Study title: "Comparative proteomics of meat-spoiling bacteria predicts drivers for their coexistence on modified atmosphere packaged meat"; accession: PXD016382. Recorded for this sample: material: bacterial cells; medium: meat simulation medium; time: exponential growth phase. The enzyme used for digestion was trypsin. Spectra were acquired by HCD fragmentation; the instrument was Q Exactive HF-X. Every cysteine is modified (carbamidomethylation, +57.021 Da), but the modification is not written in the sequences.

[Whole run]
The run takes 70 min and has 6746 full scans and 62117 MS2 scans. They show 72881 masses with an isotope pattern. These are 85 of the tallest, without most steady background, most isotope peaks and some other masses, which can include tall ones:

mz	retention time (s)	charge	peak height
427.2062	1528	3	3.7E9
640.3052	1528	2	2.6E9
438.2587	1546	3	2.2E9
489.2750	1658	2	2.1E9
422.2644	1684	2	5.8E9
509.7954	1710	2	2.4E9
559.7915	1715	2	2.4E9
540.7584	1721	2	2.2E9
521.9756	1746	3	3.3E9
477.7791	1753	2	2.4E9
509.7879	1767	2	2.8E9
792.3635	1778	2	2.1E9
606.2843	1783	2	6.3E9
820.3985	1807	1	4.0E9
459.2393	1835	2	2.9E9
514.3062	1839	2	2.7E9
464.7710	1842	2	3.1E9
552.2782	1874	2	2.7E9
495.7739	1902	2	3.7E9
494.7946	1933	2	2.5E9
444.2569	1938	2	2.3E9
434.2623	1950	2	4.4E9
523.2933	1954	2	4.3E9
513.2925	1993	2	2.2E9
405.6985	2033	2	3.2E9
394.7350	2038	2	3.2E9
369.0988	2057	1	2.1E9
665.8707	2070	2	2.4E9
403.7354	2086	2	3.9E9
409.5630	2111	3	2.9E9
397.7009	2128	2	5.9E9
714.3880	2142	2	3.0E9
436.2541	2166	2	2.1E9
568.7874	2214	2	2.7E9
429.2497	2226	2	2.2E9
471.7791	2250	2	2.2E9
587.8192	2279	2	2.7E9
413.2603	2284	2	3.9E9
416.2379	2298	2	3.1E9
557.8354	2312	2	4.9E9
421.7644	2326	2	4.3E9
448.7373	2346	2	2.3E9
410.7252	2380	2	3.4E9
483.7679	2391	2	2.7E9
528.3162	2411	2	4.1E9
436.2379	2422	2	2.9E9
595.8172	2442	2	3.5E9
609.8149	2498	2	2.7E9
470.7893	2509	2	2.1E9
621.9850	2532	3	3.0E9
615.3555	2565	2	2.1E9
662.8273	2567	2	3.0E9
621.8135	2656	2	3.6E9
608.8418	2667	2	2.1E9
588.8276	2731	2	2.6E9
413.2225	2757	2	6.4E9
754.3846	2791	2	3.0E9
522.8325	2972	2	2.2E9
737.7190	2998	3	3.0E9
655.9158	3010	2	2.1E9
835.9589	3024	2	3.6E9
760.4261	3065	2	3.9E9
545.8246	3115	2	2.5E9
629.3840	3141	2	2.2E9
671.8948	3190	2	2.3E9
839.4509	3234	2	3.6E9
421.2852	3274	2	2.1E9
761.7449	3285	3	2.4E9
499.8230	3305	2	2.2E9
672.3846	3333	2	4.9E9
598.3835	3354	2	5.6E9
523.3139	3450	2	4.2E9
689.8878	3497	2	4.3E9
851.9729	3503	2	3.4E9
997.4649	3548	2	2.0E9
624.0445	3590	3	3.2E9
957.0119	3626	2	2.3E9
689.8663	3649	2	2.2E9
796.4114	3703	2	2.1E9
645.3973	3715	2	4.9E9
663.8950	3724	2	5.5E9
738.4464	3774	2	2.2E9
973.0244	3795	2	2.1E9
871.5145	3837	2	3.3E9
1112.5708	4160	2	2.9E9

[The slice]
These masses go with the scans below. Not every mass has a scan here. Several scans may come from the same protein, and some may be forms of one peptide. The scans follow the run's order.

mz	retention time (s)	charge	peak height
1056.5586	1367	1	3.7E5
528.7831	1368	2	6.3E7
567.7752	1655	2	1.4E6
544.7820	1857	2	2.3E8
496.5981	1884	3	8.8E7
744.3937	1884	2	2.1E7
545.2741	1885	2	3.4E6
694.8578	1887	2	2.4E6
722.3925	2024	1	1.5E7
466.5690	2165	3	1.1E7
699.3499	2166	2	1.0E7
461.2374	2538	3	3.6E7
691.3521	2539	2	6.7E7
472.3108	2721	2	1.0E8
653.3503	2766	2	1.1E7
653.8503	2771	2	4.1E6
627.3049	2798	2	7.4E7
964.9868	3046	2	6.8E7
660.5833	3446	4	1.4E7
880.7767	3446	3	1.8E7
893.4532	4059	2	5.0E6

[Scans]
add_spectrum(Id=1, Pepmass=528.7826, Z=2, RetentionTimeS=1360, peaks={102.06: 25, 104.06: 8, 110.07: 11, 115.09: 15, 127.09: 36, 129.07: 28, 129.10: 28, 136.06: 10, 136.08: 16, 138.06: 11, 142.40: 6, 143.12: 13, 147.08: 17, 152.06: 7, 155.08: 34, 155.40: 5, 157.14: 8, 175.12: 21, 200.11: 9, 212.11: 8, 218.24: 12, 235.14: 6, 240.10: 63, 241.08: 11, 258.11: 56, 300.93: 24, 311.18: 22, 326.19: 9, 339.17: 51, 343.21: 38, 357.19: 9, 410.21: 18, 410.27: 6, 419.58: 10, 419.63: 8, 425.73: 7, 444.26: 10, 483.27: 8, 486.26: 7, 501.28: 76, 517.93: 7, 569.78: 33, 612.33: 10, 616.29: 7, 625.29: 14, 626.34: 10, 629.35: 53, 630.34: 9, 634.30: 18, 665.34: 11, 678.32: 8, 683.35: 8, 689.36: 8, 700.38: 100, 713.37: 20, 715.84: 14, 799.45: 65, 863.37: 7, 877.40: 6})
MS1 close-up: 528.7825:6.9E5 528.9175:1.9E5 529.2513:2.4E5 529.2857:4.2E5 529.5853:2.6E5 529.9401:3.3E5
Peptide call: EQVAQGTPAR
How sure: 0.99
Source protein: Protein translocase subunit SecA (secA, A0A2R7ZY25)
Peak annotations: a1 at 102.06, y1 at 175.12, internal AQ at 200.11, b2-H2O at 240.10, b2-NH3 at 241.08, b2 at 258.11, y3-NH3 at 326.19, b3-H2O at 339.17, y3 at 343.21, b4-H2O at 410.21, y4 at 444.26, y5-H2O at 483.27, y5 at 501.28, y6 at 629.35, y7-NH3 at 683.35, y7 at 700.38, y8 at 799.45

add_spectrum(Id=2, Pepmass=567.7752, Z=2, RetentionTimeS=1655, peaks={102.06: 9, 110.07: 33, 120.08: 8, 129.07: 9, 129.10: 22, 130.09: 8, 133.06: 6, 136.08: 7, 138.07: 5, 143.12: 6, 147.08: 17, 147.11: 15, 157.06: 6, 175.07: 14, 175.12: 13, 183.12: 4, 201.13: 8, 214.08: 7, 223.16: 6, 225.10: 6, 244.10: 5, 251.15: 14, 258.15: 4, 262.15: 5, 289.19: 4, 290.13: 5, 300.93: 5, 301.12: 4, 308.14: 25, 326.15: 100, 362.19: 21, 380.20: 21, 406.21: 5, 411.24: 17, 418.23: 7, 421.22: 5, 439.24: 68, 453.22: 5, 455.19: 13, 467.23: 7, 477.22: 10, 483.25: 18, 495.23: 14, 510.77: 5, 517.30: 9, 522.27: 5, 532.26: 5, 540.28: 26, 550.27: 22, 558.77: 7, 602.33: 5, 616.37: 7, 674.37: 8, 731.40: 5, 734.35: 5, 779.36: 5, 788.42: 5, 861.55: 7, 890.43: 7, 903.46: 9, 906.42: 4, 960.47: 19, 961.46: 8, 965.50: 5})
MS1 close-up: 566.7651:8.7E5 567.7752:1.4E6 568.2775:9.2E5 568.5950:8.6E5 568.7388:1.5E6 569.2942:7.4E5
Peptide call: SSGDGDVVEAAK
How sure: 0.99
Source protein: Protein translocase subunit SecA (secA, A0A2R7ZY25)
Peak annotations: E immonium at 102.06, y1-H2O at 129.10, y1-NH3 at 130.09, a2 at 147.08, y1 at 147.11, b2-H2O at 157.06, b2 at 175.07, y2-NH3 at 201.13, b3-H2O at 214.08, y3 at 289.19, y4 at 418.23, y5 at 517.30, precursor-H2O(2+) at 558.77, y6 at 616.37, y7 at 731.40, y8 at 788.42, y9 at 903.46, y10 at 960.47

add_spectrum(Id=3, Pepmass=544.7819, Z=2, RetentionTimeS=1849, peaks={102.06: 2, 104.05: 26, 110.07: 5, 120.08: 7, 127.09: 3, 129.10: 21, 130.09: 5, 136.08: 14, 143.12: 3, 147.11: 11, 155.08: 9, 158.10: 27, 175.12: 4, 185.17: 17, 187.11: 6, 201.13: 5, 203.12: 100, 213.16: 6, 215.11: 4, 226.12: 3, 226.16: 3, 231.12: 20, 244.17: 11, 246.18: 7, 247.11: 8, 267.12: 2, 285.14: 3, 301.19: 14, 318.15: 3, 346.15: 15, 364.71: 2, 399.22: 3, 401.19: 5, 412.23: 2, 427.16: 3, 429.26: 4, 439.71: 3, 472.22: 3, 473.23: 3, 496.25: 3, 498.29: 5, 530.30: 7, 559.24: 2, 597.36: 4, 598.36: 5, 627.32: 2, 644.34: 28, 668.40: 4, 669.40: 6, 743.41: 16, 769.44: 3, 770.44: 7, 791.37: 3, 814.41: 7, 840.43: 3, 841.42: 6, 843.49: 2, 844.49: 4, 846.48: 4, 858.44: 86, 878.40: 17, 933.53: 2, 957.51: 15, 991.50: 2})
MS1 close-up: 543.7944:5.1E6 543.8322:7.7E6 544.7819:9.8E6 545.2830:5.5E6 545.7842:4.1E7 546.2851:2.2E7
Peptide call: MVDVNTQGPK
How sure: 0.99
Source protein: Protein translocase subunit SecA (secA, A0A2R7ZY25)
Peak annotations: M immonium at 104.05, internal GP-CO at 127.09, y1-H2O at 129.10, y1-NH3 at 130.09, y1 at 147.11, internal GP at 155.08, internal VD-CO at 187.11, a2 at 203.12, internal VD at 215.11, y2-H2O at 226.16, b2 at 231.12, y2 at 244.17, y3 at 301.19, a3 at 318.15, b3 at 346.15, internal NTQG at 401.19, y5 at 530.30, y6-NH3 at 627.32, y6 at 644.34, y7 at 743.41, y8-H2O at 840.43, y8-NH3 at 841.42, y8 at 858.44, y9 at 957.51

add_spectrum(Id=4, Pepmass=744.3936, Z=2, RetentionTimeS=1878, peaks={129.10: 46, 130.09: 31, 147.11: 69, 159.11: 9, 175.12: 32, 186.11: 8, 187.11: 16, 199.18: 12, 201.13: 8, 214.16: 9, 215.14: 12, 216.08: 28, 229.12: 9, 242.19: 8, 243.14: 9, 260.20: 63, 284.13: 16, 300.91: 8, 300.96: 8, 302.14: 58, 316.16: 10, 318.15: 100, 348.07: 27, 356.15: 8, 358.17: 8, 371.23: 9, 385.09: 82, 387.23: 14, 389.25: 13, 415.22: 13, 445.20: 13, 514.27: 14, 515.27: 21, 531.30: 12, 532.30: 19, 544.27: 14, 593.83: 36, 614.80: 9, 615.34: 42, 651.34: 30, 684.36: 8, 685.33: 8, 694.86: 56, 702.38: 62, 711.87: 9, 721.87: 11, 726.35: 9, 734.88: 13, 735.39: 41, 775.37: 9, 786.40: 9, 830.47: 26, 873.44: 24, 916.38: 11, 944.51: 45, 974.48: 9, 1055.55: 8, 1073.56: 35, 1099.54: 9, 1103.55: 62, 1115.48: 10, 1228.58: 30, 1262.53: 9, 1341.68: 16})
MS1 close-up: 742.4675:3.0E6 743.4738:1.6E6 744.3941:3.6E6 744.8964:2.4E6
Peptide call: VSDLENKSPEEIK
How sure: 0.99
Source protein: Protein translocase subunit SecA (secA, A0A2R7ZY25)
Peak annotations: y1-H2O at 129.10, y1-NH3 at 130.09, y1 at 147.11, a2 at 159.11, b2 at 187.11, internal DL-CO at 201.13, internal DL at 229.12, y2-H2O at 242.19, y2 at 260.20, b3-H2O at 284.13, b3 at 302.14, internal SDL at 316.16, internal PEE at 356.15, internal DLE at 358.17, y3-H2O at 371.23, a4 at 387.23, y3 at 389.25, b4 at 415.22, internal SDLE at 445.20, b5 at 544.27, y10(2+) at 593.83, b11(2+) at 614.80, y5 at 615.34, y11(2+) at 651.34, y6-H2O at 684.36, y12(2+) at 694.86, y6 at 702.38, precursor-H2O(2+) at 735.39, b7 at 786.40, y7 at 830.47, b8 at 873.44, y8 at 944.51, y9-H2O at 1055.55, y9 at 1073.56, b10 at 1099.54, b11 at 1228.58, b12 at 1341.68

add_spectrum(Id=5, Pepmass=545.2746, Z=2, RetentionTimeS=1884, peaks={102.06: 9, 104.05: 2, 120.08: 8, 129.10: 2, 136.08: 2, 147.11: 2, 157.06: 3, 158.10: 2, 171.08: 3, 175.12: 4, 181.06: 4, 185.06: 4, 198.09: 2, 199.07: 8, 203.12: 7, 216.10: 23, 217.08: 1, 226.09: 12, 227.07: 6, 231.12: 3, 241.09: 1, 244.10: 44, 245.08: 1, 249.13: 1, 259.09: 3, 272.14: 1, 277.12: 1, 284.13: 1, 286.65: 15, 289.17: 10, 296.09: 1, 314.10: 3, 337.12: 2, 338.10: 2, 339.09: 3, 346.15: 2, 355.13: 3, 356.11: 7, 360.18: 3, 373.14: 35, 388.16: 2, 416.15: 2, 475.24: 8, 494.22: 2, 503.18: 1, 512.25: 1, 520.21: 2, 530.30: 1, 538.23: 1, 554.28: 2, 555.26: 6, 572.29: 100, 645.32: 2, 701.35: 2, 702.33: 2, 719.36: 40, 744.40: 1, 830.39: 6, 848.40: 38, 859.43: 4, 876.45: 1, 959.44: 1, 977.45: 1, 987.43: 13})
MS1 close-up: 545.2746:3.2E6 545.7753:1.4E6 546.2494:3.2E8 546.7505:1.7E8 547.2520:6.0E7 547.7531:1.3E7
Peptide call: MVDVN[+0.9840]TQGPK
How sure: 0.35
Source protein: Protein translocase subunit SecA (secA, A0A2R7ZY25), if the peptide is right
Peak annotations: M immonium at 104.05, y1-H2O at 129.10, y1 at 147.11, a2 at 203.12, b2 at 231.12, b3 at 346.15, y5 at 530.30, y6 at 645.32, y7 at 744.40, y8 at 859.43

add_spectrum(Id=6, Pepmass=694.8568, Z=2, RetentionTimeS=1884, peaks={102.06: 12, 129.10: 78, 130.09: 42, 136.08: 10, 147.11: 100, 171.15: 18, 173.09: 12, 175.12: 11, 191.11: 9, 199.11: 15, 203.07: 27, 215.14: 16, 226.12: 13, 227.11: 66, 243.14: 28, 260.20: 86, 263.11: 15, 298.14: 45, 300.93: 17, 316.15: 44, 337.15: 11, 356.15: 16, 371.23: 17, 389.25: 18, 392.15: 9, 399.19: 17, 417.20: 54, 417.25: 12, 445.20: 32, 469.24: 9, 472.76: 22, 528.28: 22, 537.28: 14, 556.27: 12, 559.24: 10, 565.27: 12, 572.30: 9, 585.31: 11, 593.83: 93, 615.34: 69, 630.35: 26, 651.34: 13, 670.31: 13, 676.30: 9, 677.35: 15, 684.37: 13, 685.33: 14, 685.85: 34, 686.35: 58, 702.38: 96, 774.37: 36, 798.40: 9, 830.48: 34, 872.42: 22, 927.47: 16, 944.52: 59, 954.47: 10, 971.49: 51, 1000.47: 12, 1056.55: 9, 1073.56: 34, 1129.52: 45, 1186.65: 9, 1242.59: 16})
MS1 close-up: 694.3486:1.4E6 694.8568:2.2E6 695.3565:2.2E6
Relative to scan 4, the neutral mass is about 99.07 Da lighter. Shared peaks include that scan's y3, y5, y6, y7, y8, y9, y10(2+) and y11(2+). Moved by the same mass: scan 4's b3 to 203.07 (b2 here), b4 to 316.15 (b3 here), b5 to 445.20 (b4 here), b8 to 774.37 (b7 here), b10 to 1000.47 (b9 here).
Peptide call: SDLENKSPEEIK
How sure: 0.99
Source protein: Protein translocase subunit SecA (secA, A0A2R7ZY25)
Peak annotations: E immonium at 102.06, y1-H2O at 129.10, y1-NH3 at 130.09, y1 at 147.11, internal PE-CO at 199.11, b2 at 203.07, internal PE at 227.11, y2 at 260.20, b3-H2O at 298.14, b3 at 316.15, internal PEE at 356.15, y3-H2O at 371.23, y3 at 389.25, a4 at 417.20, b4 at 445.20, internal PEEI at 469.24, y8(2+) at 472.76, y9-H2O(2+) at 528.28, y9(2+) at 537.28, b5 at 559.24, b10(2+) at 565.27, y10(2+) at 593.83, y5 at 615.34, y11(2+) at 651.34, b6-NH3 at 670.31, y6-H2O at 684.37, precursor-H2O(2+) at 685.85, precursor-NH3(2+) at 686.35, y6 at 702.38, b7 at 774.37, y7 at 830.48, y8 at 944.52, b9 at 1000.47, y9 at 1073.56, b10 at 1129.52, y10 at 1186.65, b11 at 1242.59

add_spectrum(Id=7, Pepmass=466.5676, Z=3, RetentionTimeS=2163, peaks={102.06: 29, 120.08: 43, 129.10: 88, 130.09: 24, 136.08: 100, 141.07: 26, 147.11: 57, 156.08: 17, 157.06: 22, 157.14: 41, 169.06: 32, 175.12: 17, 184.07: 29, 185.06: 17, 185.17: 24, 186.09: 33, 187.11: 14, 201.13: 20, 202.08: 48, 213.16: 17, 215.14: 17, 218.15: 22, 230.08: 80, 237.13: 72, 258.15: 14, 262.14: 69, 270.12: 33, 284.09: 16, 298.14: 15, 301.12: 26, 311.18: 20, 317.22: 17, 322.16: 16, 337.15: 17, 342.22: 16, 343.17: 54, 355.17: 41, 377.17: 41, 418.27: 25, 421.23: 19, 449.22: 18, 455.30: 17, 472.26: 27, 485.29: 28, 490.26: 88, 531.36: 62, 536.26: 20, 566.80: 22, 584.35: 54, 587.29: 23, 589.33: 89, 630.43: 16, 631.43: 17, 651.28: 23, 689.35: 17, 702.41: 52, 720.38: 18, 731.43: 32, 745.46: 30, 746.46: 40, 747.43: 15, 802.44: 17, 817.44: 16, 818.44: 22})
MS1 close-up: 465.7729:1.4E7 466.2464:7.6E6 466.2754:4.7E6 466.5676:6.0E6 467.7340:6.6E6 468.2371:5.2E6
Peptide call: KNVLEYDDVM[+15.9949]R
How sure: 0.90
Source protein: Protein translocase subunit SecA (secA, A0A2R7ZY25)
Peak annotations: E immonium at 102.06, Y immonium at 136.08, y1 at 175.12, y2 at 322.16, b3 at 342.22, y3 at 421.23, b4 at 455.30, y4-CH4SO at 472.26, y4 at 536.26, b5 at 584.35, y5-CH4SO at 587.29, y5 at 651.28
Probably co-isolated: NDLVIDDK (2+, m/z 466.25): y1 at 147.11, b2 at 230.08, y2 at 262.14, b3 at 343.17, y3 at 377.17, y4 at 490.26, y5 at 589.33, y6 at 702.41, y7 at 817.44

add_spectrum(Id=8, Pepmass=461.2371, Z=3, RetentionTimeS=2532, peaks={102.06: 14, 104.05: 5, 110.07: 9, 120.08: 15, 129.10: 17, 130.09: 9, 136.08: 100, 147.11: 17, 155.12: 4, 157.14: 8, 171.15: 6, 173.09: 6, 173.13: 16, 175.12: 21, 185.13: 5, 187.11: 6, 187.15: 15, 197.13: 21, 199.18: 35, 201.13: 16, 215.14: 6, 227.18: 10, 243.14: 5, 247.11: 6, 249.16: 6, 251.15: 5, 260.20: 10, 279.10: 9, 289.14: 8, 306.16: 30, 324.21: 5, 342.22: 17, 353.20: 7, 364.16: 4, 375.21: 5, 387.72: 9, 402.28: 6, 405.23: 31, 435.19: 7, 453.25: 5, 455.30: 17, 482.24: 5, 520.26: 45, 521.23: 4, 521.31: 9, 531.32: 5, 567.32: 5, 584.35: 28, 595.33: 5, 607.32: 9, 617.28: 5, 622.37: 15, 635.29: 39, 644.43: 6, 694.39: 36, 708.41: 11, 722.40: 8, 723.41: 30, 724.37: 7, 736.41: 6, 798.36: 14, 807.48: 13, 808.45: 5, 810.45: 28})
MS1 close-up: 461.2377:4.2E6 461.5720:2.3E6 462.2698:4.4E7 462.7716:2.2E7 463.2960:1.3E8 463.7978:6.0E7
Relative to scan 7, this peptide measures about 15.99 Da lighter. Shared peaks include scan 7's b3, b4, b5 and y1. Moved by the same mass: that scan's y2 to 306.16, y3 to 405.23, y4 to 520.26, y5 to 635.29.
Peptide call: KNVLEYDDVMR
How sure: 0.99
Source protein: Protein translocase subunit SecA (secA, A0A2R7ZY25)
Peak annotations: E immonium at 102.06, M immonium at 104.05, Y immonium at 136.08, y1 at 175.12, internal YD at 279.10, y2-NH3 at 289.14, y2 at 306.16, b3-H2O at 324.21, b3 at 342.22, y3 at 405.23, b4 at 455.30, y4 at 520.26, internal LEYD at 521.23, b5-NH3 at 567.32, b5 at 584.35, y5-H2O at 617.28, y5 at 635.29, y6 at 798.36
Probably co-isolated: ILYEAAIK (2+, m/z 460.78): y1 at 147.11, b2 at 227.18, y2 at 260.20, y4 at 402.28, y5 at 531.32, y6 at 694.39, y7 at 807.48

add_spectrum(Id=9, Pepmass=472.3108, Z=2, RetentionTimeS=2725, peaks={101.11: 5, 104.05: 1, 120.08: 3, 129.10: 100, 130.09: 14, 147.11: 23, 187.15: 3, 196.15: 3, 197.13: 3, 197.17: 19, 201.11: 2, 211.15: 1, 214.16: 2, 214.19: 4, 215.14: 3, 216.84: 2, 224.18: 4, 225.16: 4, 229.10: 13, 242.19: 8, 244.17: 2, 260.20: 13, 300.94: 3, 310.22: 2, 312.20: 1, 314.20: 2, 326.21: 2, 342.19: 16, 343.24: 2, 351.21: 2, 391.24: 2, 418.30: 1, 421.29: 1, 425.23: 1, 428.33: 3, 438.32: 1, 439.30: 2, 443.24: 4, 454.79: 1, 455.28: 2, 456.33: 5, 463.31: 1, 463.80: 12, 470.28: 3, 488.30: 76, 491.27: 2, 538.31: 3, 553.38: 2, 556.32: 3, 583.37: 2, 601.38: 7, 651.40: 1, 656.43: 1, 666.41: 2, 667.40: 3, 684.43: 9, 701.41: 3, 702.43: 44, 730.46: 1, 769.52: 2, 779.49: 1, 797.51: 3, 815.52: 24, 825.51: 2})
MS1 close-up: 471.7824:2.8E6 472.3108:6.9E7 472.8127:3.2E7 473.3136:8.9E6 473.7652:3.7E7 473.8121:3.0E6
Peptide call: KITIPMIK
How sure: 0.99
Source protein: Protein translocase subunit SecA (secA, A0A2R7ZY25)
Peak annotations: a1 at 101.11, M immonium at 104.05, y1-H2O at 129.10, y1-NH3 at 130.09, y1 at 147.11, internal IT-CO at 187.15, internal PM-CO at 201.11, internal IP at 211.15, a2 at 214.19, internal IT at 215.14, b2-H2O at 224.18, b2-NH3 at 225.16, internal PM at 229.10, b2 at 242.19, y2 at 260.20, internal TIP at 312.20, b3-NH3 at 326.21, internal IPM at 342.19, b3 at 343.24, y3 at 391.24, a4 at 428.33, b4-H2O at 438.32, b4-NH3 at 439.30, internal TIPM at 443.24, internal IPMI at 455.28, b4 at 456.33, precursor-H2O(2+) at 463.31, precursor-NH3(2+) at 463.80, y4-H2O at 470.28, y4 at 488.30, b5 at 553.38, y5 at 601.38, a6 at 656.43, b6-H2O at 666.41, b6-NH3 at 667.40, b6 at 684.43, y6 at 702.43, b7-H2O at 779.49, b7 at 797.51, y7 at 815.52

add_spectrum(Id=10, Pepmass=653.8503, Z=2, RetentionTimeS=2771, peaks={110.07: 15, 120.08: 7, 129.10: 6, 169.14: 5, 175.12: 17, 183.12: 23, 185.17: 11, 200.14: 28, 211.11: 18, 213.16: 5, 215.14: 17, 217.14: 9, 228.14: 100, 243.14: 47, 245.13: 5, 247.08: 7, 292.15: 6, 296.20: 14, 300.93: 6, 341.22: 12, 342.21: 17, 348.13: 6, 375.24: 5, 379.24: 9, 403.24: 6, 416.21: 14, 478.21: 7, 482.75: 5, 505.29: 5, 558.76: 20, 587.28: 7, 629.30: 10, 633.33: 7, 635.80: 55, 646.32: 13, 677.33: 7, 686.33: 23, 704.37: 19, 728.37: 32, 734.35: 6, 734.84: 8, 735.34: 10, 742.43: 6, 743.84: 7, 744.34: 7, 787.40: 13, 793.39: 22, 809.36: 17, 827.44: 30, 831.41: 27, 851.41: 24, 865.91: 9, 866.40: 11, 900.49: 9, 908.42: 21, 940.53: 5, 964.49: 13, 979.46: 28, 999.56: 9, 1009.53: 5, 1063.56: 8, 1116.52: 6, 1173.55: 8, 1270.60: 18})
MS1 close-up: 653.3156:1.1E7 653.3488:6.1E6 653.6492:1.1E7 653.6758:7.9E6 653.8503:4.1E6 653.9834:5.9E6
Peptide call: LEVIM[+15.9949]AEESLR picked at isotope +1
How sure: 0.99
Source protein: Protein translocase subunit SecA (secA, A0A2R7ZY25)
Peak annotations: y1 at 175.12, a2 at 215.14, b2 at 243.14, b3 at 342.21, y3 at 375.24, y8(2+) at 482.75, y5 at 633.33, y6 at 704.37, y7-CH4SO at 787.40, y7 at 851.41, y8-CH4SO at 900.49, y8 at 964.49, y9-CH4SO at 999.56, y9 at 1063.56

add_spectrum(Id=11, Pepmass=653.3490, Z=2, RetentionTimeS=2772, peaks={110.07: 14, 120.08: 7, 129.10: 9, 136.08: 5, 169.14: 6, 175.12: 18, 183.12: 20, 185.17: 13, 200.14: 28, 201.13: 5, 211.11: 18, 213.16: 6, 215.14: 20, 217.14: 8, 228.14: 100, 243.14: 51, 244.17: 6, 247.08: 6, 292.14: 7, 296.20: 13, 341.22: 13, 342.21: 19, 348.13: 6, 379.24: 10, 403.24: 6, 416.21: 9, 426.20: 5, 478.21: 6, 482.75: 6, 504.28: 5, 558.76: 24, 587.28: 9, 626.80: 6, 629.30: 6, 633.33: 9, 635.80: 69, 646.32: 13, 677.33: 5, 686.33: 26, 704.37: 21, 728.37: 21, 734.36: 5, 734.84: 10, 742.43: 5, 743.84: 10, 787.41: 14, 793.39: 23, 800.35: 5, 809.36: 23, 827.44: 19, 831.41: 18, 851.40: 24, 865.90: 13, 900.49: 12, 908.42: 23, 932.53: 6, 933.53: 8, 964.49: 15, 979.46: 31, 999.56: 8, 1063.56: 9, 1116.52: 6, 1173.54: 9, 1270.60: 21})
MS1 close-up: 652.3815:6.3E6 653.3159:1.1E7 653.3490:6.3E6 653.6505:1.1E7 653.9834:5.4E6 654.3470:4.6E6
Peptide call: LEVIM[+15.9949]AEESLR
How sure: 0.99
Source protein: Protein translocase subunit SecA (secA, A0A2R7ZY25)
Peak annotations: y1 at 175.12, a2 at 215.14, b2 at 243.14, b3 at 342.21, internal M[+15.9949]AE at 348.13, y7(2+) at 426.20, y8(2+) at 482.75, y4 at 504.28, y5 at 633.33, y6 at 704.37, y7-CH4SO at 787.41, y7 at 851.40, y8-CH4SO at 900.49, y8 at 964.49, y9-CH4SO at 999.56, y9 at 1063.56

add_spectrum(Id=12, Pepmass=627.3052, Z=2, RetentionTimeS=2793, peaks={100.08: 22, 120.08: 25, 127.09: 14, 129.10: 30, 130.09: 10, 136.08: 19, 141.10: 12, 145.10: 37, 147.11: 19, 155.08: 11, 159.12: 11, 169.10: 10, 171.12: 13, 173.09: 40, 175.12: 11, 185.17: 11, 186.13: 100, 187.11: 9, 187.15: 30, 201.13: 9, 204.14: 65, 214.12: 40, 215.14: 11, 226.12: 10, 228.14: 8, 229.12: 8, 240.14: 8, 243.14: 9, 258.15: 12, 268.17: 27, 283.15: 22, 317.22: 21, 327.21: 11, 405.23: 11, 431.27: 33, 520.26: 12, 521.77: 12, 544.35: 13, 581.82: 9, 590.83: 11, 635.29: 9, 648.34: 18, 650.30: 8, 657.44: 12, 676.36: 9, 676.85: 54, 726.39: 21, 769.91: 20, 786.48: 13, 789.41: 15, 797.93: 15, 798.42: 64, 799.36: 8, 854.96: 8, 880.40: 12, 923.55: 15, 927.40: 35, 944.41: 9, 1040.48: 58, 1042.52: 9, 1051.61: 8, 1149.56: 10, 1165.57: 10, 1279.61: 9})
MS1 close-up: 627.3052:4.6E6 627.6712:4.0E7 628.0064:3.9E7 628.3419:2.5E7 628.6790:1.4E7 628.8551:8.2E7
Compared with scan 8, this peptide measures about 128.09 Da lighter. The peaks in common include that scan's y1, y3, y4 and y5. Shifted by that mass: scan 8's b3 to 214.12 (b2 here), b4 to 327.21 (b3 here).
Peptide call: NVLEYDDVMR
How sure: 0.99
Source protein: Protein translocase subunit SecA (secA, A0A2R7ZY25)
Peak annotations: Y immonium at 136.08, y1 at 175.12, a2 at 186.13, b2 at 214.12, b3 at 327.21, y3 at 405.23, y4 at 520.26, y5 at 635.29, y7 at 927.40, y8 at 1040.48
Probably co-isolated: ATIGSVGNEQHELINIGK (3+, m/z 627.34): y1 at 147.11, b2 at 173.09, y2 at 204.14, y3 at 317.22, y4 at 431.27, y5 at 544.35, y6 at 657.44, y7 at 786.48, y9 at 1051.61

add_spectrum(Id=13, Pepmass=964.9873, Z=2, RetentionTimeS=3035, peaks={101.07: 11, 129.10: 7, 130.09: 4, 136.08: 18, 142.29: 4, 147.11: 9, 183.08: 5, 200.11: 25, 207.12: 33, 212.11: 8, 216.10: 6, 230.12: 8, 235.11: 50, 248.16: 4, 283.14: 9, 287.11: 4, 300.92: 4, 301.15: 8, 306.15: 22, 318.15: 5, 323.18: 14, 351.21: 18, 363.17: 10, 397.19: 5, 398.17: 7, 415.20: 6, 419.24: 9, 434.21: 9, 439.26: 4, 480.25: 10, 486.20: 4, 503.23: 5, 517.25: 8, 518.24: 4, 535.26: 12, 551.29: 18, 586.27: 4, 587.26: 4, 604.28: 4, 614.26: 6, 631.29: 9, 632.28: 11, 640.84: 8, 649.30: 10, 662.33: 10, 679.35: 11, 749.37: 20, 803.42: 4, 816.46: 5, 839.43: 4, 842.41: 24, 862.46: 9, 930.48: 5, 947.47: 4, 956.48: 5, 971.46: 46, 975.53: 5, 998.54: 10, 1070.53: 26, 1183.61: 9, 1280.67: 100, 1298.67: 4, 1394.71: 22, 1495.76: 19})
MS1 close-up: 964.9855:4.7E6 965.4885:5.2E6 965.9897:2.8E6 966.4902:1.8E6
Peptide call: AYAQTNPLVEYQAEGFK
How sure: 0.99
Source protein: Protein translocase subunit SecA (secA, A0A2R7ZY25)
Peak annotations: Q immonium at 101.07, y1-H2O at 129.10, y1-NH3 at 130.09, Y immonium at 136.08, y1 at 147.11, internal AQ at 200.11, a2 at 207.12, internal NP at 212.11, internal TN at 216.10, internal QT at 230.12, b2 at 235.11, internal AQT-H2O at 283.14, internal AQT at 301.15, b3 at 306.15, y3 at 351.21, internal YAQ at 363.17, internal AQTN at 415.20, b4 at 434.21, internal PLVE at 439.26, y4 at 480.25, b5-H2O at 517.25, b5 at 535.26, y5 at 551.29, b6-H2O at 631.29, b6-NH3 at 632.28, y11(2+) at 640.84, b6 at 649.30, y6-NH3 at 662.33, y6 at 679.35, y14-H2O(2+) at 803.42, y15-NH3(2+) at 839.43, y7 at 842.41, precursor-NH3(2+) at 956.48, y8 at 971.46, y9 at 1070.53, y10 at 1183.61, y11 at 1280.67, y12 at 1394.71, y13 at 1495.76

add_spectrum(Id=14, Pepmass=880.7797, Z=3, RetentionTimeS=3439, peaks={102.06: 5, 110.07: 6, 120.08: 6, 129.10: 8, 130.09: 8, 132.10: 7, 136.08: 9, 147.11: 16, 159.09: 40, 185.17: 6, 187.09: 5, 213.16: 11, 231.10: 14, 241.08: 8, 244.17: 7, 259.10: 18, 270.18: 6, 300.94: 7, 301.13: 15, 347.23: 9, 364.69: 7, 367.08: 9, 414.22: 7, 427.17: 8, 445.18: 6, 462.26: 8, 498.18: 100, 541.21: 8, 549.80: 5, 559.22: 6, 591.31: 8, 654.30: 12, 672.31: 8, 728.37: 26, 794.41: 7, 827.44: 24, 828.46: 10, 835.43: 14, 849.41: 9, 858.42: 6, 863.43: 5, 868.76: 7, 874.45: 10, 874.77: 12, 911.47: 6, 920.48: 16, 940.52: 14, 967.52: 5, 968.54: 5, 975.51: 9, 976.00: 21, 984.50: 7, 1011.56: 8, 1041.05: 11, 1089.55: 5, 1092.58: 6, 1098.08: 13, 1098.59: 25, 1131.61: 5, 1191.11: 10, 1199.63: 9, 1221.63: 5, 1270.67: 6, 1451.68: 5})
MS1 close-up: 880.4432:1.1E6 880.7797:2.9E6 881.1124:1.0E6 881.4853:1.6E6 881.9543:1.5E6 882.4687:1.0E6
Peptide call: EEWNLQGIHDFATSAIVHEDSLK picked at isotope +1
How sure: 0.99
Source protein: Protein translocase subunit SecA (secA, A0A2R7ZY25)
Peak annotations: a1 at 102.06, H immonium at 110.07, F immonium at 120.08, y1-H2O at 129.10, y1-NH3 at 130.09, y1 at 147.11, W immonium at 159.09, internal IV-CO at 185.17, internal IV at 213.16, a2 at 231.10, b2-H2O at 241.08, b2 at 259.10, internal WN at 301.13, y3 at 347.23, y6(2+) at 364.69, y7(2+) at 414.22, b3-H2O at 427.17, b3 at 445.18, y4 at 462.26, b4-H2O at 541.21, y10(2+) at 549.80, b4 at 559.22, y5 at 591.31, b5-H2O at 654.30, b5 at 672.31, y6 at 728.37, y21(3+) at 794.41, y7 at 827.44, y15(2+) at 835.43, precursor-H2O(3+) at 874.45, precursor-NH3(3+) at 874.77, y17-H2O(2+) at 911.47, y17(2+) at 920.48, y8 at 940.52, y18-H2O(2+) at 975.51, y18-NH3(2+) at 976.00, y18(2+) at 984.50, y9 at 1011.56, y19(2+) at 1041.05, y20-NH3(2+) at 1089.55, y20(2+) at 1098.08, y10 at 1098.59, y21(2+) at 1191.11, y11 at 1199.63, y12 at 1270.67

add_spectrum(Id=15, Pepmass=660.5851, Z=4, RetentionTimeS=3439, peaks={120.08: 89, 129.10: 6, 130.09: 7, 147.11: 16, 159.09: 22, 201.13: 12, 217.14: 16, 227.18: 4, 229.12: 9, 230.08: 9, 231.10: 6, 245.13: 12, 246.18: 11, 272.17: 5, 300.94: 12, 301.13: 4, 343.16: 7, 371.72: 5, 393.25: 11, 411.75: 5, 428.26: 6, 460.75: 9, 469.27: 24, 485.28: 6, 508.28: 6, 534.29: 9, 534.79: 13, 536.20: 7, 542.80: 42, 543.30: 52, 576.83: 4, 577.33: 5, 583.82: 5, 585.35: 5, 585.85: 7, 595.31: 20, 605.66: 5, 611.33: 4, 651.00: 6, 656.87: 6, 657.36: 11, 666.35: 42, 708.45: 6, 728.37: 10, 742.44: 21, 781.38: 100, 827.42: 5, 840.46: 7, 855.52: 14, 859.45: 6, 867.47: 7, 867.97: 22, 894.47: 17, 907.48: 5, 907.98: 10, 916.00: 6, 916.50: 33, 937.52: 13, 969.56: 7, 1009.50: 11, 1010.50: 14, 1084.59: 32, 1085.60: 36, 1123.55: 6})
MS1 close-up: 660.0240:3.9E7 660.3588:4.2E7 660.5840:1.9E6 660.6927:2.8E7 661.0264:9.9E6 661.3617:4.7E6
Peptide call: EEWNLQGIHDFATSAIVHEDSLK
How sure: 0.60
Source protein: Protein translocase subunit SecA (secA, A0A2R7ZY25), if the peptide is right
Peak annotations: F immonium at 120.08, y1-H2O at 129.10, y1-NH3 at 130.09, y1 at 147.11, W immonium at 159.09, y6 at 728.37, y7 at 827.42

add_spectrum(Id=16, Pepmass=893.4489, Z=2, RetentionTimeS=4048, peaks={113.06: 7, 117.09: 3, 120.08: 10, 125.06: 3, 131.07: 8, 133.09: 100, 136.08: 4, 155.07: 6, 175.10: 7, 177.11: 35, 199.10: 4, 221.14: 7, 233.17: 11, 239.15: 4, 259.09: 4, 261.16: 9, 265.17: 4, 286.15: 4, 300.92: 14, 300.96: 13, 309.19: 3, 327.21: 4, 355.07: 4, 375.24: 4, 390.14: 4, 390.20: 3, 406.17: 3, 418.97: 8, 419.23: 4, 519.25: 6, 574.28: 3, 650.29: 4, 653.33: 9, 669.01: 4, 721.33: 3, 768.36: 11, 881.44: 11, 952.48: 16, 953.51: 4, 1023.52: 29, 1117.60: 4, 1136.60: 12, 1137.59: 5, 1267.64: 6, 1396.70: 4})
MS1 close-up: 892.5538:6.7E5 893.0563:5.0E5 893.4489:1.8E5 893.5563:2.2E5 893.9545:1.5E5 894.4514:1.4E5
Peptide call: LFEEMIAAIDYDVTR
How sure: 0.99
Source protein: Protein translocase subunit SecA (secA, A0A2R7ZY25)
Peak annotations: F immonium at 120.08, Y immonium at 136.08, a2 at 233.17, b2 at 261.16, y3 at 375.24, b3 at 390.20, internal FEE at 406.17, b4 at 519.25, b5 at 650.29, y5 at 653.33, y6 at 768.36, y7 at 881.44, y8 at 952.48, y9 at 1023.52, y10 at 1136.60, y11 at 1267.64, y12 at 1396.70

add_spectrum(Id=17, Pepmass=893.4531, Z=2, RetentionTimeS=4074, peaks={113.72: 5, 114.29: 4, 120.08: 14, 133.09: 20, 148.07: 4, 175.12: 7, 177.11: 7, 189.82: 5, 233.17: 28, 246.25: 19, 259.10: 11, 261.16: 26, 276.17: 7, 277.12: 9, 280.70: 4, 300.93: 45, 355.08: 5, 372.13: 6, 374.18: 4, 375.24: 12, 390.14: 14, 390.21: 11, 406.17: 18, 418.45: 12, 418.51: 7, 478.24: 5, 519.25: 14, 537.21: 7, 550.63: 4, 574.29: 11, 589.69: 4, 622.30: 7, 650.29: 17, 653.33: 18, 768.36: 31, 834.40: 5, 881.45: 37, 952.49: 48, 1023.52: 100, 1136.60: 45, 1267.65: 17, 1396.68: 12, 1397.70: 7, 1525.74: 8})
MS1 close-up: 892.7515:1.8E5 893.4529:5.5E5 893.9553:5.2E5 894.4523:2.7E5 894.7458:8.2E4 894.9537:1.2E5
The same precursor as scan 16 and at about the same time. Recurring here: that scan's y3, y5, y6, y7, y8, y9, y10 and y11.
Peptide call: LFEEMIAAIDYDVTR
How sure: 0.99
Source protein: Protein translocase subunit SecA (secA, A0A2R7ZY25)
Peak annotations: F immonium at 120.08, y1 at 175.12, a2 at 233.17, internal EE at 259.10, b2 at 261.16, y2 at 276.17, internal FE at 277.12, internal EEM-H2O at 372.13, internal EMI at 374.18, y3 at 375.24, internal EEM at 390.14, b3 at 390.21, internal FEE at 406.17, b4 at 519.25, internal FEEM at 537.21, a5 at 622.30, b5 at 650.29, y5 at 653.33, y6 at 768.36, y7 at 881.45, y8 at 952.49, y9 at 1023.52, y10 at 1136.60, y11 at 1267.65, y13 at 1525.74

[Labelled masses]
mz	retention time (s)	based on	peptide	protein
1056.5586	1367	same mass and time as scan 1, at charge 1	EQVAQGTPAR	secA
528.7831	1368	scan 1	EQVAQGTPAR	secA
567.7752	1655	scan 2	SSGDGDVVEAAK	secA
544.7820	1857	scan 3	MVDVNTQGPK	secA
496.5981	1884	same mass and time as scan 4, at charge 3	VSDLENKSPEEIK	secA
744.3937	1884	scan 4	VSDLENKSPEEIK	secA
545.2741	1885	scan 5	MVDVN[+0.9840]TQGPK (only a guess)	secA, if the peptide is right
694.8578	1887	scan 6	SDLENKSPEEIK	secA
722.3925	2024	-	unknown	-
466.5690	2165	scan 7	KNVLEYDDVM[+15.9949]R	secA
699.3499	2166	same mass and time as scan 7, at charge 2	KNVLEYDDVM[+15.9949]R	secA
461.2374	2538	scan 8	KNVLEYDDVMR	secA
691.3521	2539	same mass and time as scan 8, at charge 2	KNVLEYDDVMR	secA
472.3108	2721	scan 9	KITIPMIK	secA
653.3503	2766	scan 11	LEVIM[+15.9949]AEESLR	secA
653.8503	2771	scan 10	LEVIM[+15.9949]AEESLR picked at isotope +1	secA
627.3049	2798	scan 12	NVLEYDDVMR	secA
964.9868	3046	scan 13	AYAQTNPLVEYQAEGFK	secA
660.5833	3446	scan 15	EEWNLQGIHDFATSAIVHEDSLK (uncertain)	secA, if the peptide is right
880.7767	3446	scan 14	EEWNLQGIHDFATSAIVHEDSLK picked at isotope +1	secA
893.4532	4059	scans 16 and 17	LFEEMIAAIDYDVTR	secA

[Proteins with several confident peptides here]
- Scans 1, 2, 3, 4, 6, 7, 8, 9, 10, 11, 12, 13, 14, 16 and 17: 12 peptides of Protein translocase subunit SecA (secA, A0A2R7ZY25). These scans cover residues 595-605, 616-634, 640-685, 743-774 and 788-809 of its 842 residues. Scans 5 and 15 may belong here too.